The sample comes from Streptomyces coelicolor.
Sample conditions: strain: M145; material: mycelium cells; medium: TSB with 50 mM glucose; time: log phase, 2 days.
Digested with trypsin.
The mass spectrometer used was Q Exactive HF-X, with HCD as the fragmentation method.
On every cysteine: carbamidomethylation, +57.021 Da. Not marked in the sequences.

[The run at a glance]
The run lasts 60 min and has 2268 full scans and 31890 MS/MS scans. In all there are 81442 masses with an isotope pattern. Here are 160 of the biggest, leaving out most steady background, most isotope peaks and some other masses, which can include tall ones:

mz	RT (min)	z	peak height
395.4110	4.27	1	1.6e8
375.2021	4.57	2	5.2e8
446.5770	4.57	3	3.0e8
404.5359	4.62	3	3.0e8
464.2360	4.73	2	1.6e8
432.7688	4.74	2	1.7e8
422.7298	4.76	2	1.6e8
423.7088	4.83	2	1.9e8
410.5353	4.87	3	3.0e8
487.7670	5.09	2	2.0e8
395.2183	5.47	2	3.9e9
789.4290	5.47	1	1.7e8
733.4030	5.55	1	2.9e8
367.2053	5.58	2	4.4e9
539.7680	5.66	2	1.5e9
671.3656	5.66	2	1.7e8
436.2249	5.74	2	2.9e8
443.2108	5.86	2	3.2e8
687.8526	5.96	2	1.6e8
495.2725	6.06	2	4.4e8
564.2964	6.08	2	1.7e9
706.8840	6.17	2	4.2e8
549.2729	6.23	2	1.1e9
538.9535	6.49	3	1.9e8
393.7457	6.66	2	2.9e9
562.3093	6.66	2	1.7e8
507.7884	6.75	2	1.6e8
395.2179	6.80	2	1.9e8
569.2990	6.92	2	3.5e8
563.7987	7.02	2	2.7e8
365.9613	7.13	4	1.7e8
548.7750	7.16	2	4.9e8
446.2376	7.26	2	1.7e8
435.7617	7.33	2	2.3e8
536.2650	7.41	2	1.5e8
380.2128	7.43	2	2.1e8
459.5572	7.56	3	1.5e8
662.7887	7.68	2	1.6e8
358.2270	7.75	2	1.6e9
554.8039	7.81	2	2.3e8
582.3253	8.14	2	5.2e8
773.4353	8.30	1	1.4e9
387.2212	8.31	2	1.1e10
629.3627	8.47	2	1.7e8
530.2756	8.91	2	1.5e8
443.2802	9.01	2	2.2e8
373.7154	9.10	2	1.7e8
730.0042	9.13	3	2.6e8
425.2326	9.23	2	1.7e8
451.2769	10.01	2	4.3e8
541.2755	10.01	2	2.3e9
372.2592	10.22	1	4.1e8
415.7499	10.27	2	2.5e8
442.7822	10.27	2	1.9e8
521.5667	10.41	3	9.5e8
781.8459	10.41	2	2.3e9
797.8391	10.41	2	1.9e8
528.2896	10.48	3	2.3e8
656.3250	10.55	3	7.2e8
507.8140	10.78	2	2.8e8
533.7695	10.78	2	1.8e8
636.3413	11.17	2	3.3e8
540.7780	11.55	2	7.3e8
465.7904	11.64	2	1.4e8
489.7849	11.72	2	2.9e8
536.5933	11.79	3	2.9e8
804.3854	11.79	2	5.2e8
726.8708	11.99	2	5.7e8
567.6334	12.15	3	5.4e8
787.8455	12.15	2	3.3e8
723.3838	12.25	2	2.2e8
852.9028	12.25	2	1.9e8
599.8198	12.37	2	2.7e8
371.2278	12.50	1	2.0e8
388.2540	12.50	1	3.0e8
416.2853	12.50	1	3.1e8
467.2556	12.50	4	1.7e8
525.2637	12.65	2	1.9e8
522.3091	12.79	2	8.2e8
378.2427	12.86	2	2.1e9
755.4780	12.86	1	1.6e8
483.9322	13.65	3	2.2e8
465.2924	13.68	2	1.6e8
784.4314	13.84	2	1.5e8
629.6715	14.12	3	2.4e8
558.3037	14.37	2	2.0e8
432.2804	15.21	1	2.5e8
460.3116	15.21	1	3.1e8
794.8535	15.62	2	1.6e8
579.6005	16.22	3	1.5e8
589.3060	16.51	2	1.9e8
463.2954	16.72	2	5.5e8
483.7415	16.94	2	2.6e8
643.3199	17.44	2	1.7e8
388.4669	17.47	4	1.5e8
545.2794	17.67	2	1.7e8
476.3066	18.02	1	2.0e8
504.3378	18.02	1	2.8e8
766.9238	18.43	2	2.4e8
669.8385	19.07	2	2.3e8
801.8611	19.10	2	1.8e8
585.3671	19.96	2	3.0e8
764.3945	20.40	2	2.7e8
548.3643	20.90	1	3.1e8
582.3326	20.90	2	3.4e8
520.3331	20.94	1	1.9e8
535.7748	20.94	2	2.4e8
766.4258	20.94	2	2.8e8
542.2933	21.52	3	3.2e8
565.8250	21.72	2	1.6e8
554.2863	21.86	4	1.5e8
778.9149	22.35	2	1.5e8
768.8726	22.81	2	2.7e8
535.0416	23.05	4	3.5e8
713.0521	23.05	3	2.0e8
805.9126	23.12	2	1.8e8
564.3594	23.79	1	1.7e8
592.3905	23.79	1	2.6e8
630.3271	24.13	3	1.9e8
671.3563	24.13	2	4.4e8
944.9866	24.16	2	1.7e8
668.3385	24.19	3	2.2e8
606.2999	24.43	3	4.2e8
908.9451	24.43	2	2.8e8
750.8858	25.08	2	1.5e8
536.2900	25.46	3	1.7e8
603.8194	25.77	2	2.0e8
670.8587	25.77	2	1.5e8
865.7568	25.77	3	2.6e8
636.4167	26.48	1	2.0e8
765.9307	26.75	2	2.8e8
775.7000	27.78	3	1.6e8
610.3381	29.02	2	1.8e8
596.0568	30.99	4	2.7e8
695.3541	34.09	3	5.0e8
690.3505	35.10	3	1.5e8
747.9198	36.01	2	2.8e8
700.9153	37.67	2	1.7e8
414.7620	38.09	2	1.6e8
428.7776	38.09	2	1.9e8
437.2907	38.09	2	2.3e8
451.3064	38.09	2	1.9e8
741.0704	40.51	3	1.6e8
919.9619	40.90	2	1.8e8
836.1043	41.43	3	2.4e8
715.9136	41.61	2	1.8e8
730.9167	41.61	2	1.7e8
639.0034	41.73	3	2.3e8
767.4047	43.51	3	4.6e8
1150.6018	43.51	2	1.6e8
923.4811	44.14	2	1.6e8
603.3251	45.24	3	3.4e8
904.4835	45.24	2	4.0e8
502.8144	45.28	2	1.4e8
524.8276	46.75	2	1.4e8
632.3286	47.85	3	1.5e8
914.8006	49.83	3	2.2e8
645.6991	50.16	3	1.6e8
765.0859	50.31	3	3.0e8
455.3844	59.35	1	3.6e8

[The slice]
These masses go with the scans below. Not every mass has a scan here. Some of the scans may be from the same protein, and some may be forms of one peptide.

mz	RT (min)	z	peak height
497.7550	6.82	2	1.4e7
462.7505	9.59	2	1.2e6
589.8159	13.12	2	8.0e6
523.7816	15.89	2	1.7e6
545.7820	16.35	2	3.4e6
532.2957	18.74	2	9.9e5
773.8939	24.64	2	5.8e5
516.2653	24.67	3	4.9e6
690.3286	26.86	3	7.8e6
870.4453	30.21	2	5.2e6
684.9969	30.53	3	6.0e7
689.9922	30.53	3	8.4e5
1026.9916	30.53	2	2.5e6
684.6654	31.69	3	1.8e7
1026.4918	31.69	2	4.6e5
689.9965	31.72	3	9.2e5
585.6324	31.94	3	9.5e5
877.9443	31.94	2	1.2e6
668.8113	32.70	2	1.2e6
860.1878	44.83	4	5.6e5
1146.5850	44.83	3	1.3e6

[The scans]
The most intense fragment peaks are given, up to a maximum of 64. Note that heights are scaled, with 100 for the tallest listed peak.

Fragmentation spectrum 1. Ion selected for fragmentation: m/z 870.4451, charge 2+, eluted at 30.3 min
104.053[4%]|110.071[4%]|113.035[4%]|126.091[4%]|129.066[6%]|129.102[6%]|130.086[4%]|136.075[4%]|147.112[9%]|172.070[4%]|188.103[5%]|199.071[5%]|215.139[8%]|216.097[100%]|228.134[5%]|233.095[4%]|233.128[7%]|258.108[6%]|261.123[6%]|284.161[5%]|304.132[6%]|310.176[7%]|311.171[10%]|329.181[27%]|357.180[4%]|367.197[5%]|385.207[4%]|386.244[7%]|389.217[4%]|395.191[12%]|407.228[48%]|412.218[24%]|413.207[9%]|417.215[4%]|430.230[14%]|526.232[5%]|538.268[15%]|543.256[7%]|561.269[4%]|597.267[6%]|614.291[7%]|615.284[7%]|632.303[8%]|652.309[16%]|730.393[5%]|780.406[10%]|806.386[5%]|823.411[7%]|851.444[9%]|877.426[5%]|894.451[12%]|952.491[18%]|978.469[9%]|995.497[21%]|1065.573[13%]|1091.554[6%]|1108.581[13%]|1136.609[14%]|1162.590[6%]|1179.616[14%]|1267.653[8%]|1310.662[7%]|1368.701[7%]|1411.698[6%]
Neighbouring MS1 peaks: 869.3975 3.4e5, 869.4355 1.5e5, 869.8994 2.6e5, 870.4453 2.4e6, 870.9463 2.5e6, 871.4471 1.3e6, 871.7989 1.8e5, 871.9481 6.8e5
Fragment matches: {"147.11": "y1", "310.18": "y2", "407.23": "y3", "538.27": "y4", "652.31": "y5", "823.41": "y6", "894.45": "y7", "995.50": "y8", "1108.58": "y9", "1179.62": "y10", "1310.66": "y11", "1411.70": "y12", "216.10": "b2", "329.18": "b3", "430.23": "b4", "561.27": "b5", "632.30": "b6", "129.10": "y1-H2O", "130.09": "y1-NH3", "389.22": "y3-H2O", "806.39": "y6-NH3", "877.43": "y7-NH3", "978.47": "y8-NH3", "1091.55": "y9-NH3", "1162.59": "y10-NH3", "199.07": "b2-NH3", "311.17": "b3-H2O", "412.22": "b4-H2O", "413.21": "b4-NH3", "543.26": "b5-H2O", "614.29": "b6-H2O", "615.28": "b6-NH3", "188.10": "a2", "215.14": "internal-LT", "228.13": "internal-NL", "233.10": "internal-TM", "233.13": "internal-PY-CO", "261.12": "internal-PY", "304.13": "internal-TMA", "417.22": "internal-LTMA", "104.05": "M immonium", "136.08": "Y immonium"}
Proposed sequence: TNLTMALTAK(carb)NMPYK (leaning, 80%)
Source protein: 4-aminobutyrate aminotransferase (gabT, O86823), if the peptide is right

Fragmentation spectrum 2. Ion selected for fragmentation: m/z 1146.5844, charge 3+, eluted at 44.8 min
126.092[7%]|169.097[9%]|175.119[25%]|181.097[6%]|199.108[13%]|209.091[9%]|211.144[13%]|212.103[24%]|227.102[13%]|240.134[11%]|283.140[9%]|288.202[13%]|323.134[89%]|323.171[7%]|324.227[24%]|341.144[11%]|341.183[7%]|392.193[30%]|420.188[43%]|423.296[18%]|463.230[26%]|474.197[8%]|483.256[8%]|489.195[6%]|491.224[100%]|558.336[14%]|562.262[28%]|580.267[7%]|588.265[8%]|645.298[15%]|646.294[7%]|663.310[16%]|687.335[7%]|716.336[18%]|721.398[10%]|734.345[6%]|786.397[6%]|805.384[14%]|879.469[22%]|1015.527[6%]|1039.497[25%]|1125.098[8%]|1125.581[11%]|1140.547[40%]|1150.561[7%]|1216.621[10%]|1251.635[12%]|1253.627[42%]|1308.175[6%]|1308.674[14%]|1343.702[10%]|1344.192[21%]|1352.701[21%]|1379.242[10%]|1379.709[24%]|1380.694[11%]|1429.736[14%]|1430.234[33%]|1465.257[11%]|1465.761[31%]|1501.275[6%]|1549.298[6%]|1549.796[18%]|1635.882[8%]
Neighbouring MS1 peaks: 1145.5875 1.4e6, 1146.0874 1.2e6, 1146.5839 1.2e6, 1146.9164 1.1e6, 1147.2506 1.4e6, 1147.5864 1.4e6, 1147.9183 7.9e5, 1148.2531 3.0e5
Fragment matches: {"175.12": "y1", "288.20": "y2", "558.34": "y5", "721.40": "y6", "879.47": "y8", "1039.50": "y9", "1140.55": "y10", "1253.63": "y11", "1352.70": "y12", "1635.88": "y15", "1015.53": "y18(2+)", "1251.64": "y22(2+)", "1308.18": "y23(2+)", "1343.70": "y24(2+)", "1429.74": "y26(2+)", "1465.26": "y27(2+)", "1549.30": "y29(2+)", "227.10": "b2", "341.14": "b3", "580.27": "b6", "209.09": "b2-H2O", "323.13": "b3-H2O", "420.19": "b4-H2O", "491.22": "b5-H2O", "562.26": "b6-H2O", "663.31": "b7-H2O", "734.35": "b8-H2O", "805.38": "b9-H2O", "199.11": "a2", "169.10": "internal-PA", "212.10": "internal-PN", "240.13": "internal-PAA", "283.14": "internal-NPA", "341.18": "internal-PAAT", "483.26": "internal-PAATAA", "126.09": "K(ac)-NH3 immonium", "1308.67": "y23(2+) M+1", "1430.23": "y26(2+) M+1", "1465.76": "y27(2+) M+1", "1549.80": "y29(2+) M+1"}
Proposed sequence: EPNPAATAALAK(ac)ACHQEGLLVLTCGTYGNVLR (confident, 99%)
Source protein: 4-aminobutyrate aminotransferase (gabT, O86823)

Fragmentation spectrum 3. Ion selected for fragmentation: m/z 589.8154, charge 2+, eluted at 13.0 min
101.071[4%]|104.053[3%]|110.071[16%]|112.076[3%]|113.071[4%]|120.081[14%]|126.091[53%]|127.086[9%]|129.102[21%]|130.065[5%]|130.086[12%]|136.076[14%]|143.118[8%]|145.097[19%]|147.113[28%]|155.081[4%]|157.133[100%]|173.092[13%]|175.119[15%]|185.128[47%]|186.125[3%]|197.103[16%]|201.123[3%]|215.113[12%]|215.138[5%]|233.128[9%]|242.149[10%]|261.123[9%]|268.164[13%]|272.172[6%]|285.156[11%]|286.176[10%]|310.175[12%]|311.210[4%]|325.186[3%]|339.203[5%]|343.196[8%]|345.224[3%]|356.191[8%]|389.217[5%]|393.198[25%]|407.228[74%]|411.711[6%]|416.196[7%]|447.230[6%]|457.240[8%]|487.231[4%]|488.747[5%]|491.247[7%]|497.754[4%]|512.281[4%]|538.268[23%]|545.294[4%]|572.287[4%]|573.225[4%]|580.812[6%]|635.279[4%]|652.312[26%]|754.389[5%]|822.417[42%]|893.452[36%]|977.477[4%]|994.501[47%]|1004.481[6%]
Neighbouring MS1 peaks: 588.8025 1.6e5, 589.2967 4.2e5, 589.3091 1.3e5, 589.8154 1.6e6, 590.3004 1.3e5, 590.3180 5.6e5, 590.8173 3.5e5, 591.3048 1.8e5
Fragment matches: {"147.11": "y1", "310.18": "y2", "407.23": "y3", "538.27": "y4", "652.31": "y5", "822.42": "y6", "411.71": "y6(2+)", "893.45": "y7", "447.23": "y7(2+)", "994.50": "y8", "497.75": "y8(2+)", "185.13": "b2", "286.18": "b3", "129.10": "y1-H2O", "130.09": "y1-NH3", "389.22": "y3-H2O", "635.28": "y5-NH3", "977.48": "y8-NH3", "488.75": "y8-H2O(2+)", "545.29": "y9-H2O(2+)", "268.16": "b3-H2O", "339.20": "b4-H2O", "754.39": "b7-H2O", "157.13": "a2", "580.81": "prec-H2O(2+)", "145.10": "internal-TA-CO", "155.08": "internal-TA-H2O", "173.09": "internal-TA", "215.14": "internal-LT", "233.13": "internal-PY-CO", "242.15": "internal-AK(ac)", "261.12": "internal-PY", "285.16": "internal-K(ac)N", "325.19": "internal-TAK(ac)-H2O", "343.20": "internal-TAK(ac)", "356.19": "internal-AK(ac)N", "416.20": "internal-K(ac)NM", "457.24": "internal-TAK(ac)N", "487.23": "internal-AK(ac)NM", "104.05": "M immonium", "126.09": "K(ac)-NH3 immonium", "136.08": "Y immonium", "143.12": "K(ac) immonium"}
Proposed sequence: ALTAK(ac)NMPYK (confident, 99%)
Source protein: 4-aminobutyrate aminotransferase (gabT, O86823)

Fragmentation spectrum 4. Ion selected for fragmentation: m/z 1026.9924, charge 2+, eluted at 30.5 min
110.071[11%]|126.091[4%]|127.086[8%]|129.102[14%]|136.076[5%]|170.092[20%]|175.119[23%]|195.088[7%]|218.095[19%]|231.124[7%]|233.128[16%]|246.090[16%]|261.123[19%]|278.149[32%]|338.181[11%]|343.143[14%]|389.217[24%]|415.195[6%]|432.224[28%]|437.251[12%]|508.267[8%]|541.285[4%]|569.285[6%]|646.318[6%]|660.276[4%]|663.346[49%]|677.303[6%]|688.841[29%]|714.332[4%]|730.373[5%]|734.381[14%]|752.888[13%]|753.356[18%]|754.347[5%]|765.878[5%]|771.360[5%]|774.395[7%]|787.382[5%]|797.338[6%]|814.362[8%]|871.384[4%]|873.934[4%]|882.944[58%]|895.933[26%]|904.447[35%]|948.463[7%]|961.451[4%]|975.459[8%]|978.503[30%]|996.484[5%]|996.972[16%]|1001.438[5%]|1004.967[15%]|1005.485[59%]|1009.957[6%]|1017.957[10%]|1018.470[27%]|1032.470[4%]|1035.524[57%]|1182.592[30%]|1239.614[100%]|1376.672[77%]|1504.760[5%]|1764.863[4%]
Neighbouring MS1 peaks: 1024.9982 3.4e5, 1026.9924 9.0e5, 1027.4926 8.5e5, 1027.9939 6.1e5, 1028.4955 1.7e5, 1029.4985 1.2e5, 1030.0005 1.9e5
Fragment matches: {"175.12": "y1", "338.18": "y2", "437.25": "y3", "663.35": "y5", "734.38": "y6", "978.50": "y8", "1035.52": "y9", "1182.59": "y10", "1239.61": "y11", "1376.67": "y12", "688.84": "y12(2+)", "774.40": "y13(2+)", "904.45": "y15(2+)", "246.09": "b2", "343.14": "b3", "677.30": "b5", "814.36": "b6", "871.38": "b7", "646.32": "y5-NH3", "765.88": "y13-NH3(2+)", "895.93": "y15-NH3(2+)", "961.45": "y16-NH3(2+)", "660.28": "b5-NH3", "797.34": "b6-NH3", "218.10": "a2", "195.09": "internal-HG", "233.13": "internal-PY-CO", "261.12": "internal-PY", "432.22": "internal-PYK(carb)", "569.29": "internal-PYK(carb)H", "110.07": "H immonium", "136.08": "Y immonium"}
Proposed sequence: NMPYK(carb)HGFGPFAPEVYR (leaning, 80%)
Source protein: 4-aminobutyrate aminotransferase (gabT, O86823), if the peptide is right

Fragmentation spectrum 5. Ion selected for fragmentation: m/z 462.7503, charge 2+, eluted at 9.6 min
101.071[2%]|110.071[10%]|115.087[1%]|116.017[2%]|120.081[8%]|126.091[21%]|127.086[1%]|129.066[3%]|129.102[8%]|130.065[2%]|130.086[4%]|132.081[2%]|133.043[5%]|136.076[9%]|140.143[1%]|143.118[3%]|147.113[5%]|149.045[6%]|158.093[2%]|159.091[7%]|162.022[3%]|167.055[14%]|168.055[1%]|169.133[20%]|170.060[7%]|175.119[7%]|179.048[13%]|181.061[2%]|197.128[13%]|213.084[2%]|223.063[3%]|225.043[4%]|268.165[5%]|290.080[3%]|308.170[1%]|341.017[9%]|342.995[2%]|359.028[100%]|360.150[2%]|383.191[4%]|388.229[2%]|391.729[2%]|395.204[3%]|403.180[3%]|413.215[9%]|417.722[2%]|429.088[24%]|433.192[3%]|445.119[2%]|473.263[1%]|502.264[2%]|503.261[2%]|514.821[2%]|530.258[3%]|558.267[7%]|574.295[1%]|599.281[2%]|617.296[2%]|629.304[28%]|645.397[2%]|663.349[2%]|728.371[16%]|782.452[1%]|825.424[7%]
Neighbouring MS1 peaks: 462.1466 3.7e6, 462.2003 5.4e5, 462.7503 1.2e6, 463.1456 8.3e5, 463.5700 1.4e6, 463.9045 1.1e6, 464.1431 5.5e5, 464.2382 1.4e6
Fragment matches: {"175.12": "y1", "395.20": "y3", "558.27": "y4", "629.30": "y5", "728.37": "y6", "825.42": "y7", "413.22": "y7(2+)", "197.13": "b2", "158.09": "y1-NH3", "169.13": "a2", "268.17": "internal-PVA", "136.08": "Y immonium"}
Proposed sequence: VPVAYGYR (confident, 99%)
Source protein: 4-aminobutyrate aminotransferase (gabT, O86823)

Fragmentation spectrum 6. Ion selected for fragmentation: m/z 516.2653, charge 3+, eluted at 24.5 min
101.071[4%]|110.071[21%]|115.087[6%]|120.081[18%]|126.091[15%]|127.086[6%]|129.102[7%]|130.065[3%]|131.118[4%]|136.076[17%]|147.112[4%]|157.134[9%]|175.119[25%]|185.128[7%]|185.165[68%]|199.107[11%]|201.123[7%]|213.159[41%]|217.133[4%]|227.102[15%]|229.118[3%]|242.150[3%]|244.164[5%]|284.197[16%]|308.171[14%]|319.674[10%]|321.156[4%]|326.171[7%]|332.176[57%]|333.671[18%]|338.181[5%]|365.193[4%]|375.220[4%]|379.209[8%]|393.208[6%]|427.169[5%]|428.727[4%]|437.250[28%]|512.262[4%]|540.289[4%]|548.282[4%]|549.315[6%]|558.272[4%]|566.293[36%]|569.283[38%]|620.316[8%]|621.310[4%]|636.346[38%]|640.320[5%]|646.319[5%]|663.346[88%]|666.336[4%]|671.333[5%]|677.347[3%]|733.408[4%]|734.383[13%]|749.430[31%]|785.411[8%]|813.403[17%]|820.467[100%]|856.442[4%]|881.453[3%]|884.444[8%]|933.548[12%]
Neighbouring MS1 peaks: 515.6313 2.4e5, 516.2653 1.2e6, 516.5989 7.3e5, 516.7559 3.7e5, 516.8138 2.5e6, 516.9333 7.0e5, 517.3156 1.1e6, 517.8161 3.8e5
Fragment matches: {"175.12": "y1", "338.18": "y2", "437.25": "y3", "566.29": "y4", "663.35": "y5", "332.18": "y5(2+)", "734.38": "y6", "881.45": "y7", "620.32": "y11(2+)", "308.17": "b2", "365.19": "b3", "512.26": "b4", "569.28": "b5", "666.34": "b6", "333.67": "b6(2+)", "813.40": "b7", "884.44": "b8", "321.16": "y2-NH3", "548.28": "y4-H2O", "646.32": "y5-NH3", "785.41": "a7", "856.44": "a8", "199.11": "internal-PE-CO", "201.12": "internal-EV-CO", "227.10": "internal-PE", "229.12": "internal-EV", "326.17": "internal-PEV", "110.07": "H immonium", "120.08": "F immonium", "126.09": "K(ac)-NH3 immonium", "136.08": "Y immonium"}
Proposed sequence: K(ac)HGFGPFAPEVYR (confident, 99%)
Source protein: 4-aminobutyrate aminotransferase (gabT, O86823)

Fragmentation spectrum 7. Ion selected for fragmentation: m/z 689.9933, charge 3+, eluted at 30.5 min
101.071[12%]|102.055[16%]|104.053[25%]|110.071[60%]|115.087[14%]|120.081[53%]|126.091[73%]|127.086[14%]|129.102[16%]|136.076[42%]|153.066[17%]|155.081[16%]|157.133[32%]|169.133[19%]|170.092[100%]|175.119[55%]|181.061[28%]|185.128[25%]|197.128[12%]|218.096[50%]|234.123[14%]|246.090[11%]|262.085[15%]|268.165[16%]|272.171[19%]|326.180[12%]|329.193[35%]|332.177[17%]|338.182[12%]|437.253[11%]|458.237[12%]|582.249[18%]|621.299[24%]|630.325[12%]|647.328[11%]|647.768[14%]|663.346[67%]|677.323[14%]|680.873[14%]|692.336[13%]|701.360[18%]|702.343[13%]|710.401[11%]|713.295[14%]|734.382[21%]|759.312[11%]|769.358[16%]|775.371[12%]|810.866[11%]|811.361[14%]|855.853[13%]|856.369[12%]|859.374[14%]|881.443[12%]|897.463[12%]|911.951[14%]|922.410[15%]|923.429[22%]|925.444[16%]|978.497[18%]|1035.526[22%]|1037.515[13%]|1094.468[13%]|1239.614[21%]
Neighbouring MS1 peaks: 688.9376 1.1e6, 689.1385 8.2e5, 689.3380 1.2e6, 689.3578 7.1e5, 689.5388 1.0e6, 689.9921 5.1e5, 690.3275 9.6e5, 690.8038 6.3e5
Compared with scan 6, the neutral mass is about 521.18 Da heavier. Recurring here: that scan's y1, y2, y3, y5, y5(2+), y6 and y7.
Fragment matches: {"175.12": "y1", "338.18": "y2", "437.25": "y3", "663.35": "y5", "332.18": "y5(2+)", "734.38": "y6", "881.44": "y7", "978.50": "y8", "1035.53": "y9", "1239.61": "y11", "262.09": "b2", "811.36": "b6-H2O", "102.06": "E immonium", "104.05": "M immonium", "110.07": "H immonium", "120.08": "F immonium", "126.09": "K(ac)-NH3 immonium", "136.08": "Y immonium"}
Proposed sequence: NM(ox)PYK(ac)HGFGPFAPEVYR (leaning, 80%); alternatively NMPYK(ac)H(ox)GFGPFAPEVYR (doubtful, 10%); alternatively NMP(ox)YK(ac)HGFGPFAPEVYR (doubtful, 5%)
The peaks do not settle the modification site.
Source protein: 4-aminobutyrate aminotransferase (gabT, O86823)

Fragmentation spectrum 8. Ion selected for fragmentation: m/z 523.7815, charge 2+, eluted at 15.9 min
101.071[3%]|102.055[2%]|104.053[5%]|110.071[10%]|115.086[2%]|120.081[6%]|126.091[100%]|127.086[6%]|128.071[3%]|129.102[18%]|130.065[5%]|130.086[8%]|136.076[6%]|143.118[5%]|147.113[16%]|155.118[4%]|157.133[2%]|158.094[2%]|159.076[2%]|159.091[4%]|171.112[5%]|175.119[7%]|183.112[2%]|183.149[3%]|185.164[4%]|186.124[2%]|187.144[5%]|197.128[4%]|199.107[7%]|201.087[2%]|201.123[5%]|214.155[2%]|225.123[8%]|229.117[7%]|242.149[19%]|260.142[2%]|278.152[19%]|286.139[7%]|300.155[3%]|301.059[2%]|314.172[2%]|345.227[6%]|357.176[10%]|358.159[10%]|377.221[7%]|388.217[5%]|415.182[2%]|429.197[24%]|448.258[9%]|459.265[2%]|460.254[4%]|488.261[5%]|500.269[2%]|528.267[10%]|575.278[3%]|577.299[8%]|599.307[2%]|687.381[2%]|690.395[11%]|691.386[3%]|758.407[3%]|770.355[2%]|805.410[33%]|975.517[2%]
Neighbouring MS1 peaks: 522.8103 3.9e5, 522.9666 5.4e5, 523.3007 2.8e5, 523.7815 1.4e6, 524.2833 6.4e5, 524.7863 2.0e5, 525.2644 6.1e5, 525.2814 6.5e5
Fragment matches: {"147.11": "y1", "278.15": "y2", "377.22": "y3", "448.26": "y4", "577.30": "y5", "805.41": "y7", "975.52": "y8", "488.26": "y8(2+)", "242.15": "b2", "357.18": "b3", "599.31": "b5", "300.16": "b5(2+)", "129.10": "y1-H2O", "130.09": "y1-NH3", "260.14": "y2-H2O", "225.12": "b2-NH3", "214.16": "a2", "314.17": "internal-IEA", "358.16": "internal-DIE", "429.20": "internal-DIEA", "528.27": "internal-K(ac)DIE", "102.06": "E immonium", "104.05": "M immonium", "126.09": "K(ac)-NH3 immonium", "143.12": "K(ac) immonium"}
Proposed sequence: AK(ac)DIEAVMK (confident, 99%)
Source protein: 4-aminobutyrate aminotransferase (gabT, O86823)

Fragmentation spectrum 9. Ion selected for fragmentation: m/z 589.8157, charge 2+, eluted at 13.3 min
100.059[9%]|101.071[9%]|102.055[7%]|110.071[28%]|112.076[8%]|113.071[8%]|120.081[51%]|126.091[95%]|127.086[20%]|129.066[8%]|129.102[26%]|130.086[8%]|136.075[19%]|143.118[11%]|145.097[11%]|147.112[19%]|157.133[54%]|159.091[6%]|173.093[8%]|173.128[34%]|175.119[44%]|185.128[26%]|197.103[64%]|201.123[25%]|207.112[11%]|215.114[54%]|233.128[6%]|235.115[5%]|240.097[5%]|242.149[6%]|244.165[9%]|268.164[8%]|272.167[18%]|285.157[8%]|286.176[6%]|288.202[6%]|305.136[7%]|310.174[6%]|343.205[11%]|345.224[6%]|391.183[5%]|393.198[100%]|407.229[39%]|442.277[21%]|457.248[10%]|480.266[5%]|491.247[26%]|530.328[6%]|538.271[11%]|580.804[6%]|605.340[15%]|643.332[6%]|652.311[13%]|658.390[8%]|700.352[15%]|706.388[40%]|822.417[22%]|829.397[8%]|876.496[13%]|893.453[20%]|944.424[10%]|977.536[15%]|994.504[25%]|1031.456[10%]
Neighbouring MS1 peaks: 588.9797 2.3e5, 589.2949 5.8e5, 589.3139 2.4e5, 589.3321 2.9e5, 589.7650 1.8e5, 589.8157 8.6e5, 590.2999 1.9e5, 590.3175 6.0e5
Same precursor as scan 3 and at about the same time. Shared peaks include scan 3's y1, y2, y3, y4, y5, y6, y7 and y8.
Fragment matches: {"147.11": "y1", "310.17": "y2", "407.23": "y3", "538.27": "y4", "652.31": "y5", "822.42": "y6", "893.45": "y7", "994.50": "y8", "185.13": "b2", "286.18": "b3", "129.10": "y1-H2O", "130.09": "y1-NH3", "268.16": "b3-H2O", "157.13": "a2", "580.80": "prec-H2O(2+)", "126.09": "K(ac)-NH3 immonium", "136.08": "Y immonium", "143.12": "K(ac) immonium"}
Proposed sequence: ALTAK(ac)NMPYK (confident, 99%)
Source protein: 4-aminobutyrate aminotransferase (gabT, O86823)

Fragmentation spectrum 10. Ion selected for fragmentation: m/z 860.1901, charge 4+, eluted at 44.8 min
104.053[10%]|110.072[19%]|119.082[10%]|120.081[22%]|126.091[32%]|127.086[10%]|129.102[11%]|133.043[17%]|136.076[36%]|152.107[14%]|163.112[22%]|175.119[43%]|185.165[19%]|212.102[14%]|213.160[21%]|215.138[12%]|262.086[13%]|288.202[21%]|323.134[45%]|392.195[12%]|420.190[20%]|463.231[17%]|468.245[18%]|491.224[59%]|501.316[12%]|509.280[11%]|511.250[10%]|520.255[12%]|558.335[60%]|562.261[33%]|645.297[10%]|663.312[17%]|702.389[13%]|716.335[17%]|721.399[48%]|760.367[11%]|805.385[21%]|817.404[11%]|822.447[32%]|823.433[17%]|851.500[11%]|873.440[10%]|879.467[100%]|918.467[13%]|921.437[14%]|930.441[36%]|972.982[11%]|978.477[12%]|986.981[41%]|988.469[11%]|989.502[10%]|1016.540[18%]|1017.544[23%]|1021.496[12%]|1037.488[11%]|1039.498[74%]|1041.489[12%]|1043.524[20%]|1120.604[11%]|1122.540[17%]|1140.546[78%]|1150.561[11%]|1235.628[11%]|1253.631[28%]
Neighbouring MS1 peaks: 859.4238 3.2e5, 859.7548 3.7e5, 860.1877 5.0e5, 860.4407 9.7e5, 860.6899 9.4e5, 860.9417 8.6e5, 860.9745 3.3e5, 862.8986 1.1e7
The same neutral mass as scan 2, at another charge and at about the same time. Shared peaks include that scan's y1, y2, y5, y6, y8, y9, y10 and y11.
Fragment matches: {"175.12": "y1", "288.20": "y2", "501.32": "y4", "558.34": "y5", "721.40": "y6", "822.45": "y7", "879.47": "y8", "1039.50": "y9", "520.26": "y9(2+)", "1140.55": "y10", "1253.63": "y11", "930.44": "b18(2+)", "986.98": "b19(2+)", "1043.52": "b20(2+)", "1021.50": "y9-H2O", "511.25": "y9-H2O(2+)", "1122.54": "y10-H2O", "1235.63": "y11-H2O", "323.13": "b3-H2O", "420.19": "b4-H2O", "491.22": "b5-H2O", "562.26": "b6-H2O", "663.31": "b7-H2O", "805.39": "b9-H2O", "918.47": "b10-H2O", "989.50": "b11-H2O", "921.44": "b18-H2O(2+)", "185.17": "internal-LV-CO", "212.10": "internal-PN", "213.16": "internal-LV", "215.14": "internal-LT", "262.09": "internal-TC", "110.07": "H immonium", "126.09": "K(ac)-NH3 immonium", "133.04": "C(cam) immonium", "136.08": "Y immonium"}
Proposed sequence: EPNPAATAALAK(ac)ACHQEGLLVLTCGTYGNVLR (fairly confident, 90%)
Source protein: 4-aminobutyrate aminotransferase (gabT, O86823)

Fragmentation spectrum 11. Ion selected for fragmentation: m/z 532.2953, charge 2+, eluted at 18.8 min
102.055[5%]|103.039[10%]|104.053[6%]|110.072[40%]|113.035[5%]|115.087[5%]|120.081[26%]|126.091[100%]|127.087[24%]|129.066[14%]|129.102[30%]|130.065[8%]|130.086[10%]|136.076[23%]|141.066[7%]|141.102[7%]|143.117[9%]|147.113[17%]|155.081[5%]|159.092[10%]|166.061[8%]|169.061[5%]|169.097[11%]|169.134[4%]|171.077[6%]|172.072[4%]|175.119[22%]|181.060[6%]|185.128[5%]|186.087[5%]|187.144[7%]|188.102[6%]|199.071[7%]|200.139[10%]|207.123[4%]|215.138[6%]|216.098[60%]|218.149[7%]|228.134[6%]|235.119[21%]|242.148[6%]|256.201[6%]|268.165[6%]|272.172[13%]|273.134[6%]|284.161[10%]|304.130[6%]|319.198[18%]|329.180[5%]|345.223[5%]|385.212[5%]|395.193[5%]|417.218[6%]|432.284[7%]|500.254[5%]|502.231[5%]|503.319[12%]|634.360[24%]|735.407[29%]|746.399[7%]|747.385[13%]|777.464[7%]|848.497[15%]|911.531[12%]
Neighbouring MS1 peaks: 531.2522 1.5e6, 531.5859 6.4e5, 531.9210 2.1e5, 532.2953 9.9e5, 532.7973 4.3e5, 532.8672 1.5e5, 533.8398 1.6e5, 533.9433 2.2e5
Fragment matches: {"147.11": "y1", "218.15": "y2", "319.20": "y3", "432.28": "y4", "503.32": "y5", "634.36": "y6", "735.41": "y7", "848.50": "y8", "216.10": "b2", "329.18": "b3", "129.10": "y1-H2O", "130.09": "y1-NH3", "200.14": "y2-H2O", "199.07": "b2-NH3", "188.10": "a2", "417.22": "internal-LTMA", "104.05": "M immonium"}
Proposed sequence: TNLTMALTAK (confident, 99%)
Source protein: 4-aminobutyrate aminotransferase (gabT, O86823)

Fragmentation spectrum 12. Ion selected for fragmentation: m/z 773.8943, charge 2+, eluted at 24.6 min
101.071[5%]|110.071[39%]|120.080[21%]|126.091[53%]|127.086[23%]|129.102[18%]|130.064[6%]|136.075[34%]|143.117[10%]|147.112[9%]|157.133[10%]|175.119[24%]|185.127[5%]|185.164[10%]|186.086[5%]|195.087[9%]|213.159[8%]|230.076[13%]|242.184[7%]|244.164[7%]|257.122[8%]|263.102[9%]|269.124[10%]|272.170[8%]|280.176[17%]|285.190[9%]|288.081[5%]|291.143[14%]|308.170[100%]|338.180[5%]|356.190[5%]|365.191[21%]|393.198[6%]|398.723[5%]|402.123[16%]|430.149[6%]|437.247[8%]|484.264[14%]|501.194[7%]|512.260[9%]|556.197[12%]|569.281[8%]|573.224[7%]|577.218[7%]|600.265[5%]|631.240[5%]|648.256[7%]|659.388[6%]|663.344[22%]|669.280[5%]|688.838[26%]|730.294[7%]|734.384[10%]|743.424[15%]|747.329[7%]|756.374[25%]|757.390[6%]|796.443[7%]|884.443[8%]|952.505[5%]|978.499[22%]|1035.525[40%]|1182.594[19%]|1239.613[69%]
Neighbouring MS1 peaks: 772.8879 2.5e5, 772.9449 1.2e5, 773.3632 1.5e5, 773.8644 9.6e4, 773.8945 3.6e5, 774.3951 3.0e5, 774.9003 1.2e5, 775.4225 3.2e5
Same neutral mass as scan 6, at another charge and at about the same time. The peaks in common include scan 6's b4, b5, b8, y1, y2, y3, y5 and y6.
Fragment matches: {"175.12": "y1", "338.18": "y2", "437.25": "y3", "663.34": "y5", "734.38": "y6", "978.50": "y8", "1035.53": "y9", "1182.59": "y10", "1239.61": "y11", "688.84": "y12(2+)", "308.17": "b2", "365.19": "b3", "512.26": "b4", "569.28": "b5", "884.44": "b8", "291.14": "b2-NH3", "143.12": "a1", "280.18": "a2", "484.26": "a4", "195.09": "internal-HG", "110.07": "H immonium", "120.08": "F immonium", "126.09": "K(ac)-NH3 immonium", "136.08": "Y immonium"}
Proposed sequence: K(ac)HGFGPFAPEVYR (confident, 99%)
Source protein: 4-aminobutyrate aminotransferase (gabT, O86823)

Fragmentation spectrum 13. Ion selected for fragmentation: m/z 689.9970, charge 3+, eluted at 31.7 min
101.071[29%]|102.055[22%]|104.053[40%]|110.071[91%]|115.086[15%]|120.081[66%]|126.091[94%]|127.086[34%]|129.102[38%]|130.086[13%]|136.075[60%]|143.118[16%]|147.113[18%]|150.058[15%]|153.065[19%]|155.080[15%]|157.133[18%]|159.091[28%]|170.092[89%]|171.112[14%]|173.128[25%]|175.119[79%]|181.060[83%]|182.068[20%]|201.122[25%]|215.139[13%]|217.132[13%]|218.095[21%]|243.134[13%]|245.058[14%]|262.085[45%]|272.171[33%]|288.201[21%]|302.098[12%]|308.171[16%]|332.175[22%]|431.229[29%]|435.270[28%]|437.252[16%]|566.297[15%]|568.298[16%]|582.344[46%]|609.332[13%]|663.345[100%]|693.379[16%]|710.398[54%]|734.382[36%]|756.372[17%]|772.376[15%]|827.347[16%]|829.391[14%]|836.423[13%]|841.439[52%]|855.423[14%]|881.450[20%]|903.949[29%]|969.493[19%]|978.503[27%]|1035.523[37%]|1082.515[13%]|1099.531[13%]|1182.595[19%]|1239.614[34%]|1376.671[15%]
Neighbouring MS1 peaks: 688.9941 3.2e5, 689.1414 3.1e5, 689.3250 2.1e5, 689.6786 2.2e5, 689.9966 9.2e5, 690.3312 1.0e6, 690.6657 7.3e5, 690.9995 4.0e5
Against scan 6, this peptide measures about 521.20 Da heavier. The peaks in common include scan 6's y1, y3, y4, y5, y5(2+), y6 and y7.
Fragment matches: {"175.12": "y1", "437.25": "y3", "566.30": "y4", "663.35": "y5", "332.18": "y5(2+)", "734.38": "y6", "881.45": "y7", "978.50": "y8", "1035.52": "y9", "1182.60": "y10", "1239.61": "y11", "1376.67": "y12", "855.42": "y14(2+)", "903.95": "y15(2+)", "262.09": "b2", "245.06": "b2-NH3", "127.09": "internal-GP-CO", "155.08": "internal-GP", "308.17": "internal-K(ac)H", "431.23": "internal-PYK(ac)", "772.38": "internal-PYK(ac)HGF", "102.06": "E immonium", "104.05": "M immonium", "110.07": "H immonium", "120.08": "F immonium", "126.09": "K(ac)-NH3 immonium", "136.08": "Y immonium", "143.12": "K(ac) immonium"}
Proposed sequence: NM(ox)PYK(ac)HGFGPFAPEVYR (confident, 99%)
Source protein: 4-aminobutyrate aminotransferase (gabT, O86823)

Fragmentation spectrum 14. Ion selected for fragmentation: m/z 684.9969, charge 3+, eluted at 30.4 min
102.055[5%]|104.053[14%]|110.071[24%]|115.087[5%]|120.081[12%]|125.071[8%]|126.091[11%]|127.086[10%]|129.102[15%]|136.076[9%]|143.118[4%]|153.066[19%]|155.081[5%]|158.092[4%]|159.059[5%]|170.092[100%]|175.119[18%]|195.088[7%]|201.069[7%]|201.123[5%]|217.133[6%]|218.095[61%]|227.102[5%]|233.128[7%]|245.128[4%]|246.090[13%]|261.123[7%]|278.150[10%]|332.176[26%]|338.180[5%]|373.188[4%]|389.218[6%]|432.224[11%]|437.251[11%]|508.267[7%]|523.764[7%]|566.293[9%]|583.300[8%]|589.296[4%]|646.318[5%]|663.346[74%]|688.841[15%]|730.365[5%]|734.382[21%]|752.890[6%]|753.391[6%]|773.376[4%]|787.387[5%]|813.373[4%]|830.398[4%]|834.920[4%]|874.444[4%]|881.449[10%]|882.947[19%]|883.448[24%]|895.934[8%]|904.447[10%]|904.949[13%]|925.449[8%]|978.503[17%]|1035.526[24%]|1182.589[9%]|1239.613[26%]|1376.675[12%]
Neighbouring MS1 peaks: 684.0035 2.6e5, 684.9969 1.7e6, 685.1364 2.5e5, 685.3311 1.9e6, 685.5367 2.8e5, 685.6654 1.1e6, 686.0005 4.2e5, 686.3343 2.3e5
Fragment matches: {"175.12": "y1", "338.18": "y2", "437.25": "y3", "566.29": "y4", "663.35": "y5", "332.18": "y5(2+)", "734.38": "y6", "881.45": "y7", "978.50": "y8", "1035.53": "y9", "1182.59": "y10", "1239.61": "y11", "1376.68": "y12", "688.84": "y12(2+)", "246.09": "b2", "813.37": "b6", "158.09": "y1-NH3", "646.32": "y5-NH3", "432.22": "y7-H2O(2+)", "218.10": "a2", "127.09": "internal-GP-CO", "155.08": "internal-GP", "195.09": "internal-HG", "217.13": "internal-PF-CO", "227.10": "internal-PE", "233.13": "internal-PY-CO", "245.13": "internal-PF", "261.12": "internal-PY", "373.19": "internal-GPFA", "102.06": "E immonium", "104.05": "M immonium", "110.07": "H immonium", "120.08": "F immonium", "126.09": "K(ac)-NH3 immonium", "136.08": "Y immonium", "143.12": "K(ac) immonium"}
Proposed sequence: NMPYK(ac)HGFGPFAPEVYR with an M+1 precursor (confident, 99%)
Source protein: 4-aminobutyrate aminotransferase (gabT, O86823)

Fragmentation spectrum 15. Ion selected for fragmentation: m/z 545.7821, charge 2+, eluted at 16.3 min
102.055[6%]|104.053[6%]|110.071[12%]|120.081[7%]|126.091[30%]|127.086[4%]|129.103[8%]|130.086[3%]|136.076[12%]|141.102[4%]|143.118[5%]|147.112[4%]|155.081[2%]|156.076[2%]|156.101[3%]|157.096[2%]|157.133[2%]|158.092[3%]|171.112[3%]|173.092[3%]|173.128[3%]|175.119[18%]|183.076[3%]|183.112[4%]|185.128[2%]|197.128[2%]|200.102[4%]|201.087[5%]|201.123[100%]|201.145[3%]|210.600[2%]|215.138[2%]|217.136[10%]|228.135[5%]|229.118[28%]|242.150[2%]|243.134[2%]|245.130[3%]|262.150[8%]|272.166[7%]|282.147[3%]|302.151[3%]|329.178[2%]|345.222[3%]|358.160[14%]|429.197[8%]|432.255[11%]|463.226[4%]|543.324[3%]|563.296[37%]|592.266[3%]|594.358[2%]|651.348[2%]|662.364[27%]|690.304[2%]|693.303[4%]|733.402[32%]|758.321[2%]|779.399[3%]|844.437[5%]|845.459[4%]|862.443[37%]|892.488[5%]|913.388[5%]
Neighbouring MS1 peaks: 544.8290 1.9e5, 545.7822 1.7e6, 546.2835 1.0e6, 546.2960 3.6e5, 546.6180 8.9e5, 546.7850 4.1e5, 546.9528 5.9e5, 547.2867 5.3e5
Fragment matches: {"175.12": "y1", "262.15": "y2", "432.26": "y3", "563.30": "y4", "662.36": "y5", "733.40": "y6", "862.44": "y7", "229.12": "b2", "358.16": "b3", "429.20": "b4", "158.09": "y1-NH3", "844.44": "y7-H2O", "201.12": "a2", "171.11": "internal-AV", "173.09": "internal-EA-CO", "183.08": "internal-EA-H2O", "201.09": "internal-EA", "215.14": "internal-IE-CO", "243.13": "internal-IE", "302.15": "internal-MK(ac)", "102.06": "E immonium", "104.05": "M immonium", "126.09": "K(ac)-NH3 immonium", "143.12": "K(ac) immonium"}
Proposed sequence: DIEAVMK(ac)SR (confident, 99%)
Source protein: 4-aminobutyrate aminotransferase (gabT, O86823)

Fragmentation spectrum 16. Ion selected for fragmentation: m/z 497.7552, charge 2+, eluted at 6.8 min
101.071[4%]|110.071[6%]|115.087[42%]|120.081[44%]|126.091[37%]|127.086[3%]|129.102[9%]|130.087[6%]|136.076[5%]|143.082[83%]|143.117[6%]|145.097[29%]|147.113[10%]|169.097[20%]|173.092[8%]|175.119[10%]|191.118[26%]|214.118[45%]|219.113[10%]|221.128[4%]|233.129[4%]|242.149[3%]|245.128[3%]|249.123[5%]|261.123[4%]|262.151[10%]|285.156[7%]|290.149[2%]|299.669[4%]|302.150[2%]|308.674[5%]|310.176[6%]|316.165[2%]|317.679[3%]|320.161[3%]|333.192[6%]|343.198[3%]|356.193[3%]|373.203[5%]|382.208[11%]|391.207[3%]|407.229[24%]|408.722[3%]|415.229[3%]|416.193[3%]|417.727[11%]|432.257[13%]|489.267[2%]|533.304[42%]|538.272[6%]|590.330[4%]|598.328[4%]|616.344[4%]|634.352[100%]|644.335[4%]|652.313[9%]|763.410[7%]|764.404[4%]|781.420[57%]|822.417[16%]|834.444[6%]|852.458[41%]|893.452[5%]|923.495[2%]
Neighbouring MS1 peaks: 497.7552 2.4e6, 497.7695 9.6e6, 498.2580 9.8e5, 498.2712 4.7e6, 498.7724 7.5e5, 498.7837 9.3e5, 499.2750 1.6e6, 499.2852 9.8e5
Against scan 3, this peptide measures about 184.12 Da lighter. Shared peaks include that scan's y1, y2, y3, y4, y5, y6 and y7.
Fragment matches: {"147.11": "y1", "310.18": "y2", "407.23": "y3", "538.27": "y4", "652.31": "y5", "822.42": "y6", "893.45": "y7", "173.09": "b2", "343.20": "b3", "129.10": "y1-H2O", "130.09": "y1-NH3", "261.12": "y4-NH3(2+)", "416.19": "b7-NH3(2+)", "145.10": "a2", "126.09": "K(ac)-NH3 immonium", "136.08": "Y immonium", "143.12": "K(ac) immonium"}
Proposed sequence: TAK(ac)NMPYK (confident, 98%)
Source protein: 4-aminobutyrate aminotransferase (gabT, O86823)

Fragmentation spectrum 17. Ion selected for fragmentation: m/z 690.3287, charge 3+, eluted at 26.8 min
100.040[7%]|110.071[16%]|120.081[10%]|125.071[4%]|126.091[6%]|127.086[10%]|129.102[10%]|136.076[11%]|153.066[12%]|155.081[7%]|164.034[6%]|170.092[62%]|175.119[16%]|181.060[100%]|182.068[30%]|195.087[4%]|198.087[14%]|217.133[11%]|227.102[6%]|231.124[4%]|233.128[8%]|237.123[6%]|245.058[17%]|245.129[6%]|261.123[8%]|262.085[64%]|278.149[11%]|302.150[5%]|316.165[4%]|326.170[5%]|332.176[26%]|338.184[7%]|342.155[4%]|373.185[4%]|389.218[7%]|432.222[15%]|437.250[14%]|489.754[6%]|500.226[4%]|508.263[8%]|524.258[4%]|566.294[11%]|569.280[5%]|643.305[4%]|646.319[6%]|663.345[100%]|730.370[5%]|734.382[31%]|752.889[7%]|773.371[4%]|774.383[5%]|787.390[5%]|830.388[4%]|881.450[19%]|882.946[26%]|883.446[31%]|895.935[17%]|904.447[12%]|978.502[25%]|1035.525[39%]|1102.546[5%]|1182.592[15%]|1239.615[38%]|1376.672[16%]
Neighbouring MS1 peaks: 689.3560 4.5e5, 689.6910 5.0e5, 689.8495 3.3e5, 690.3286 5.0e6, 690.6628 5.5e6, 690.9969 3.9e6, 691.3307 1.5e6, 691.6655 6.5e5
Against scan 13, the neutral mass is about 1.00 Da heavier. The peaks in common include that scan's y5(2+), y6, y7, y8, y9, y10, y11 and y12. Shifted by that mass, divided by the ion's charge: that scan's y15(2+) to 904.45.
Fragment matches: {"175.12": "y1", "338.18": "y2", "437.25": "y3", "566.29": "y4", "663.35": "y5", "332.18": "y5(2+)", "734.38": "y6", "881.45": "y7", "978.50": "y8", "489.75": "y8(2+)", "1035.53": "y9", "1182.59": "y10", "1239.62": "y11", "1376.67": "y12", "774.38": "y13(2+)", "904.45": "y15(2+)", "262.09": "b2", "646.32": "y5-NH3", "432.22": "y7-H2O(2+)", "895.94": "y15-NH3(2+)", "198.09": "b2-CH4SO", "245.06": "b2-NH3", "127.09": "internal-GP-CO", "155.08": "internal-GP", "195.09": "internal-HG", "217.13": "internal-PF-CO", "227.10": "internal-PE", "233.13": "internal-PY-CO", "245.13": "internal-PF", "261.12": "internal-PY", "302.15": "internal-FGP", "316.17": "internal-PFA", "326.17": "internal-PEV", "342.16": "internal-HGF", "373.19": "internal-GPFA", "569.28": "internal-PYK(carb)H", "773.37": "internal-PYK(carb)HGF", "110.07": "H immonium", "120.08": "F immonium", "136.08": "Y immonium"}
Proposed sequence: NM(ox)PYK(carb)HGFGPFAPEVYR (fairly confident, 90%)
Source protein: 4-aminobutyrate aminotransferase (gabT, O86823)

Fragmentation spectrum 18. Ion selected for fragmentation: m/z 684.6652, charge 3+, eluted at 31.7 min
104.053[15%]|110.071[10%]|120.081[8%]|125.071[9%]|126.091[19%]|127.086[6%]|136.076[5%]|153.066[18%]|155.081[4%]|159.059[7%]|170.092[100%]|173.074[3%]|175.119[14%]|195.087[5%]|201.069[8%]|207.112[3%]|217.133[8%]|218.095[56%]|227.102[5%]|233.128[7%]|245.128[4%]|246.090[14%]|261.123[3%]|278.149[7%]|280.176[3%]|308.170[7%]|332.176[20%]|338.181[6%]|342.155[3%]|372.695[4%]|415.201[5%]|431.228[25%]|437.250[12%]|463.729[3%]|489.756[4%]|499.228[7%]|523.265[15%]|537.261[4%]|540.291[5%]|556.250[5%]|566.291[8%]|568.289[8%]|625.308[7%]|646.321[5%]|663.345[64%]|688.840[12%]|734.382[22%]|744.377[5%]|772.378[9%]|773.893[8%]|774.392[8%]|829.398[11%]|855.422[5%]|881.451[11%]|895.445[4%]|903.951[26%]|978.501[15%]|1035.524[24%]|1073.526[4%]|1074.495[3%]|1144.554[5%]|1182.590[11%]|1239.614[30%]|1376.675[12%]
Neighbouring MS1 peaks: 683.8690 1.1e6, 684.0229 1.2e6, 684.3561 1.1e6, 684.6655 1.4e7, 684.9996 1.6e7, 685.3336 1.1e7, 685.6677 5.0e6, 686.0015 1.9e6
Against scan 13, this peptide measures about 16.00 Da lighter. Shared peaks include scan 13's y7, y8, y9, y10, y11, y12, y14(2+) and y15(2+). Shifted by that mass: scan 13's b2 to 246.09.
Fragment matches: {"175.12": "y1", "338.18": "y2", "437.25": "y3", "566.29": "y4", "663.35": "y5", "332.18": "y5(2+)", "734.38": "y6", "881.45": "y7", "978.50": "y8", "489.76": "y8(2+)", "1035.52": "y9", "1182.59": "y10", "1239.61": "y11", "1376.68": "y12", "688.84": "y12(2+)", "773.89": "y13(2+)", "855.42": "y14(2+)", "903.95": "y15(2+)", "246.09": "b2", "646.32": "y5-NH3", "895.45": "y15-NH3(2+)", "218.10": "a2", "127.09": "internal-GP-CO", "155.08": "internal-GP", "195.09": "internal-HG", "217.13": "internal-PF-CO", "227.10": "internal-PE", "233.13": "internal-PY-CO", "245.13": "internal-PF", "261.12": "internal-PY", "280.18": "internal-K(ac)H-CO", "308.17": "internal-K(ac)H", "342.16": "internal-HGF", "431.23": "internal-PYK(ac)", "568.29": "internal-PYK(ac)H", "625.31": "internal-PYK(ac)HG", "772.38": "internal-PYK(ac)HGF", "104.05": "M immonium", "110.07": "H immonium", "120.08": "F immonium", "126.09": "K(ac)-NH3 immonium", "136.08": "Y immonium", "774.39": "y13(2+) M+1"}
Proposed sequence: NMPYK(ac)HGFGPFAPEVYR (confident, 99%)
Source protein: 4-aminobutyrate aminotransferase (gabT, O86823)

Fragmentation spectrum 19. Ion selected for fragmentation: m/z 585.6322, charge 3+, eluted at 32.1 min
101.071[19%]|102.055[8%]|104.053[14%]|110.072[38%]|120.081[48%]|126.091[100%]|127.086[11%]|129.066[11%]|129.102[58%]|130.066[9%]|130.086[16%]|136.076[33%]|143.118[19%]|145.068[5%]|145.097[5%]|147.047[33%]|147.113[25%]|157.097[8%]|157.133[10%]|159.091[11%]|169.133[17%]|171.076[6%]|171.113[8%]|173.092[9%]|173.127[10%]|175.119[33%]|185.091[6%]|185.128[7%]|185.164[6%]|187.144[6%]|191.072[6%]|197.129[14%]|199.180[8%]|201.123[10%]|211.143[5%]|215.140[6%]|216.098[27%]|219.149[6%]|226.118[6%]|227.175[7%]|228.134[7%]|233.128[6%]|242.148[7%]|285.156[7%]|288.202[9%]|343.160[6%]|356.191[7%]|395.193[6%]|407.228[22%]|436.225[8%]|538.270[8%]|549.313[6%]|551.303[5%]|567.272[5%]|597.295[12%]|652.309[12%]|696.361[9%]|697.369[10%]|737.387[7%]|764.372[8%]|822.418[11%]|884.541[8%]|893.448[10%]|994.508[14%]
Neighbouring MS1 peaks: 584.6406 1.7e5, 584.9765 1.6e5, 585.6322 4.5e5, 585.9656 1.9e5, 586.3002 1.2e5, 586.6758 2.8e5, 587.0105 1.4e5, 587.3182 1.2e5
Relative to scan 9, the neutral mass is about 576.26 Da heavier. Shared peaks include scan 9's y1, y3, y4, y5, y6, y7 and y8.
Fragment matches: {"147.11": "y1", "407.23": "y3", "538.27": "y4", "652.31": "y5", "822.42": "y6", "893.45": "y7", "994.51": "y8", "216.10": "b2", "129.10": "y1-H2O", "130.09": "y1-NH3", "356.19": "internal-AK(ac)N", "104.05": "M immonium", "126.09": "K(ac)-NH3 immonium", "136.08": "Y immonium", "143.12": "K(ac) immonium"}
Proposed sequence: TNLTM(ox)ALTAK(ac)NMPYK (confident, 99%)
Source protein: 4-aminobutyrate aminotransferase (gabT, O86823)

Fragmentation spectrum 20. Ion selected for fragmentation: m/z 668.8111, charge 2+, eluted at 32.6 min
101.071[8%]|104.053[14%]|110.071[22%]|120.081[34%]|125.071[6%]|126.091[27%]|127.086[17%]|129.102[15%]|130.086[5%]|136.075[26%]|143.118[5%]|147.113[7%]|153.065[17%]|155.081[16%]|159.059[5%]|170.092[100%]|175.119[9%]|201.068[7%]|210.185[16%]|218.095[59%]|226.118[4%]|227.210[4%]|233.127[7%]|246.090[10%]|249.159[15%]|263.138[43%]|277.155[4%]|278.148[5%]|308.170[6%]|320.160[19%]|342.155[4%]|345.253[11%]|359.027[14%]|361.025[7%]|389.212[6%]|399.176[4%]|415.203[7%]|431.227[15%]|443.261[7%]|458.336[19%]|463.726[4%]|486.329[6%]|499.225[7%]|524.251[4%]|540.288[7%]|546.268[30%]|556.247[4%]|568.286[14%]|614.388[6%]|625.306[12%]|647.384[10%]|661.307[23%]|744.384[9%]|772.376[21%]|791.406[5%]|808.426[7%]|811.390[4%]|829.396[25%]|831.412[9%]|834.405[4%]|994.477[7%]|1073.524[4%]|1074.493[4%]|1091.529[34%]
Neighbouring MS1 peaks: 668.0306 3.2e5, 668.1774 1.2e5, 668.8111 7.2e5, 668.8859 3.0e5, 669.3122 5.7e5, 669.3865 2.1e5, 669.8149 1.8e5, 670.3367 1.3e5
Compared with scan 18, the neutral mass is about 715.37 Da lighter. Shared peaks include scan 18's b2. Moved by the same mass, divided by the ion's charge: scan 18's y8 to 263.14 (y2 here), y9 to 320.16 (y3 here), y11 to 524.25 (y5 here), y12 to 661.31 (y6 here), y15(2+) to 546.27 (y9(2+) here).
Fragment matches: {"263.14": "y2", "320.16": "y3", "524.25": "y5", "661.31": "y6", "831.41": "y7", "994.48": "y8", "1091.53": "y9", "546.27": "y9(2+)", "246.09": "b2", "218.10": "a2", "342.16": "internal-HGF", "399.18": "internal-HGFG", "431.23": "internal-PYK(ac)", "568.29": "internal-PYK(ac)H", "625.31": "internal-PYK(ac)HG", "772.38": "internal-PYK(ac)HGF", "104.05": "M immonium", "110.07": "H immonium", "120.08": "F immonium", "126.09": "K(ac)-NH3 immonium", "136.08": "Y immonium", "143.12": "K(ac) immonium"}
Proposed sequence: NMPYK(ac)HGFGPF (confident, 99%)
Source protein: 4-aminobutyrate aminotransferase (gabT, O86823)

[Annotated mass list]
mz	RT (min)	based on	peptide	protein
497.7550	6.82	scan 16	TAK(ac)NMPYK	gabT
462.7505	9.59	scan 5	VPVAYGYR	gabT
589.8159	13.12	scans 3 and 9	ALTAK(ac)NMPYK	gabT
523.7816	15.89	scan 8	AK(ac)DIEAVMK	gabT
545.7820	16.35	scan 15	DIEAVMK(ac)SR	gabT
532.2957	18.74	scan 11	TNLTMALTAK	gabT
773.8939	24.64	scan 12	K(ac)HGFGPFAPEVYR	gabT
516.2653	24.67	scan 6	K(ac)HGFGPFAPEVYR	gabT
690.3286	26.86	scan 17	NM(ox)PYK(carb)HGFGPFAPEVYR	gabT
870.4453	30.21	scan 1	TNLTMALTAK(carb)NMPYK (uncertain)	gabT, if the peptide is right
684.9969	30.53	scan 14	NMPYK(ac)HGFGPFAPEVYR with an M+1 precursor	gabT
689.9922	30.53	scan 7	NM(ox)PYK(ac)HGFGPFAPEVYR (site uncertain)	gabT
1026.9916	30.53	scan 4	NMPYK(carb)HGFGPFAPEVYR (uncertain)	gabT, if the peptide is right
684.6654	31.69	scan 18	NMPYK(ac)HGFGPFAPEVYR	gabT
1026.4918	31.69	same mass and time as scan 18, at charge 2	NMPYK(ac)HGFGPFAPEVYR	gabT
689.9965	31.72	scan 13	NM(ox)PYK(ac)HGFGPFAPEVYR	gabT
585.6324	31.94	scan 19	TNLTM(ox)ALTAK(ac)NMPYK	gabT
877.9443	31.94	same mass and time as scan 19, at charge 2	TNLTM(ox)ALTAK(ac)NMPYK	gabT
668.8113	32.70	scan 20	NMPYK(ac)HGFGPF	gabT
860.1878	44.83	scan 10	EPNPAATAALAK(ac)ACHQEGLLVLTCGTYGNVLR	gabT
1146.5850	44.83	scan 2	EPNPAATAALAK(ac)ACHQEGLLVLTCGTYGNVLR	gabT

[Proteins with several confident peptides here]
- Scans 2, 3, 5, 6, 7, 8, 9, 10, 11, 12, 13, 14, 15, 16, 17, 18, 19 and 20: 11 peptides of 4-aminobutyrate aminotransferase (gabT, O86823). These scans cover residues 157-191, 344-354 and 387-418 of its 444 residues. Scans 1 and 4 may belong here too.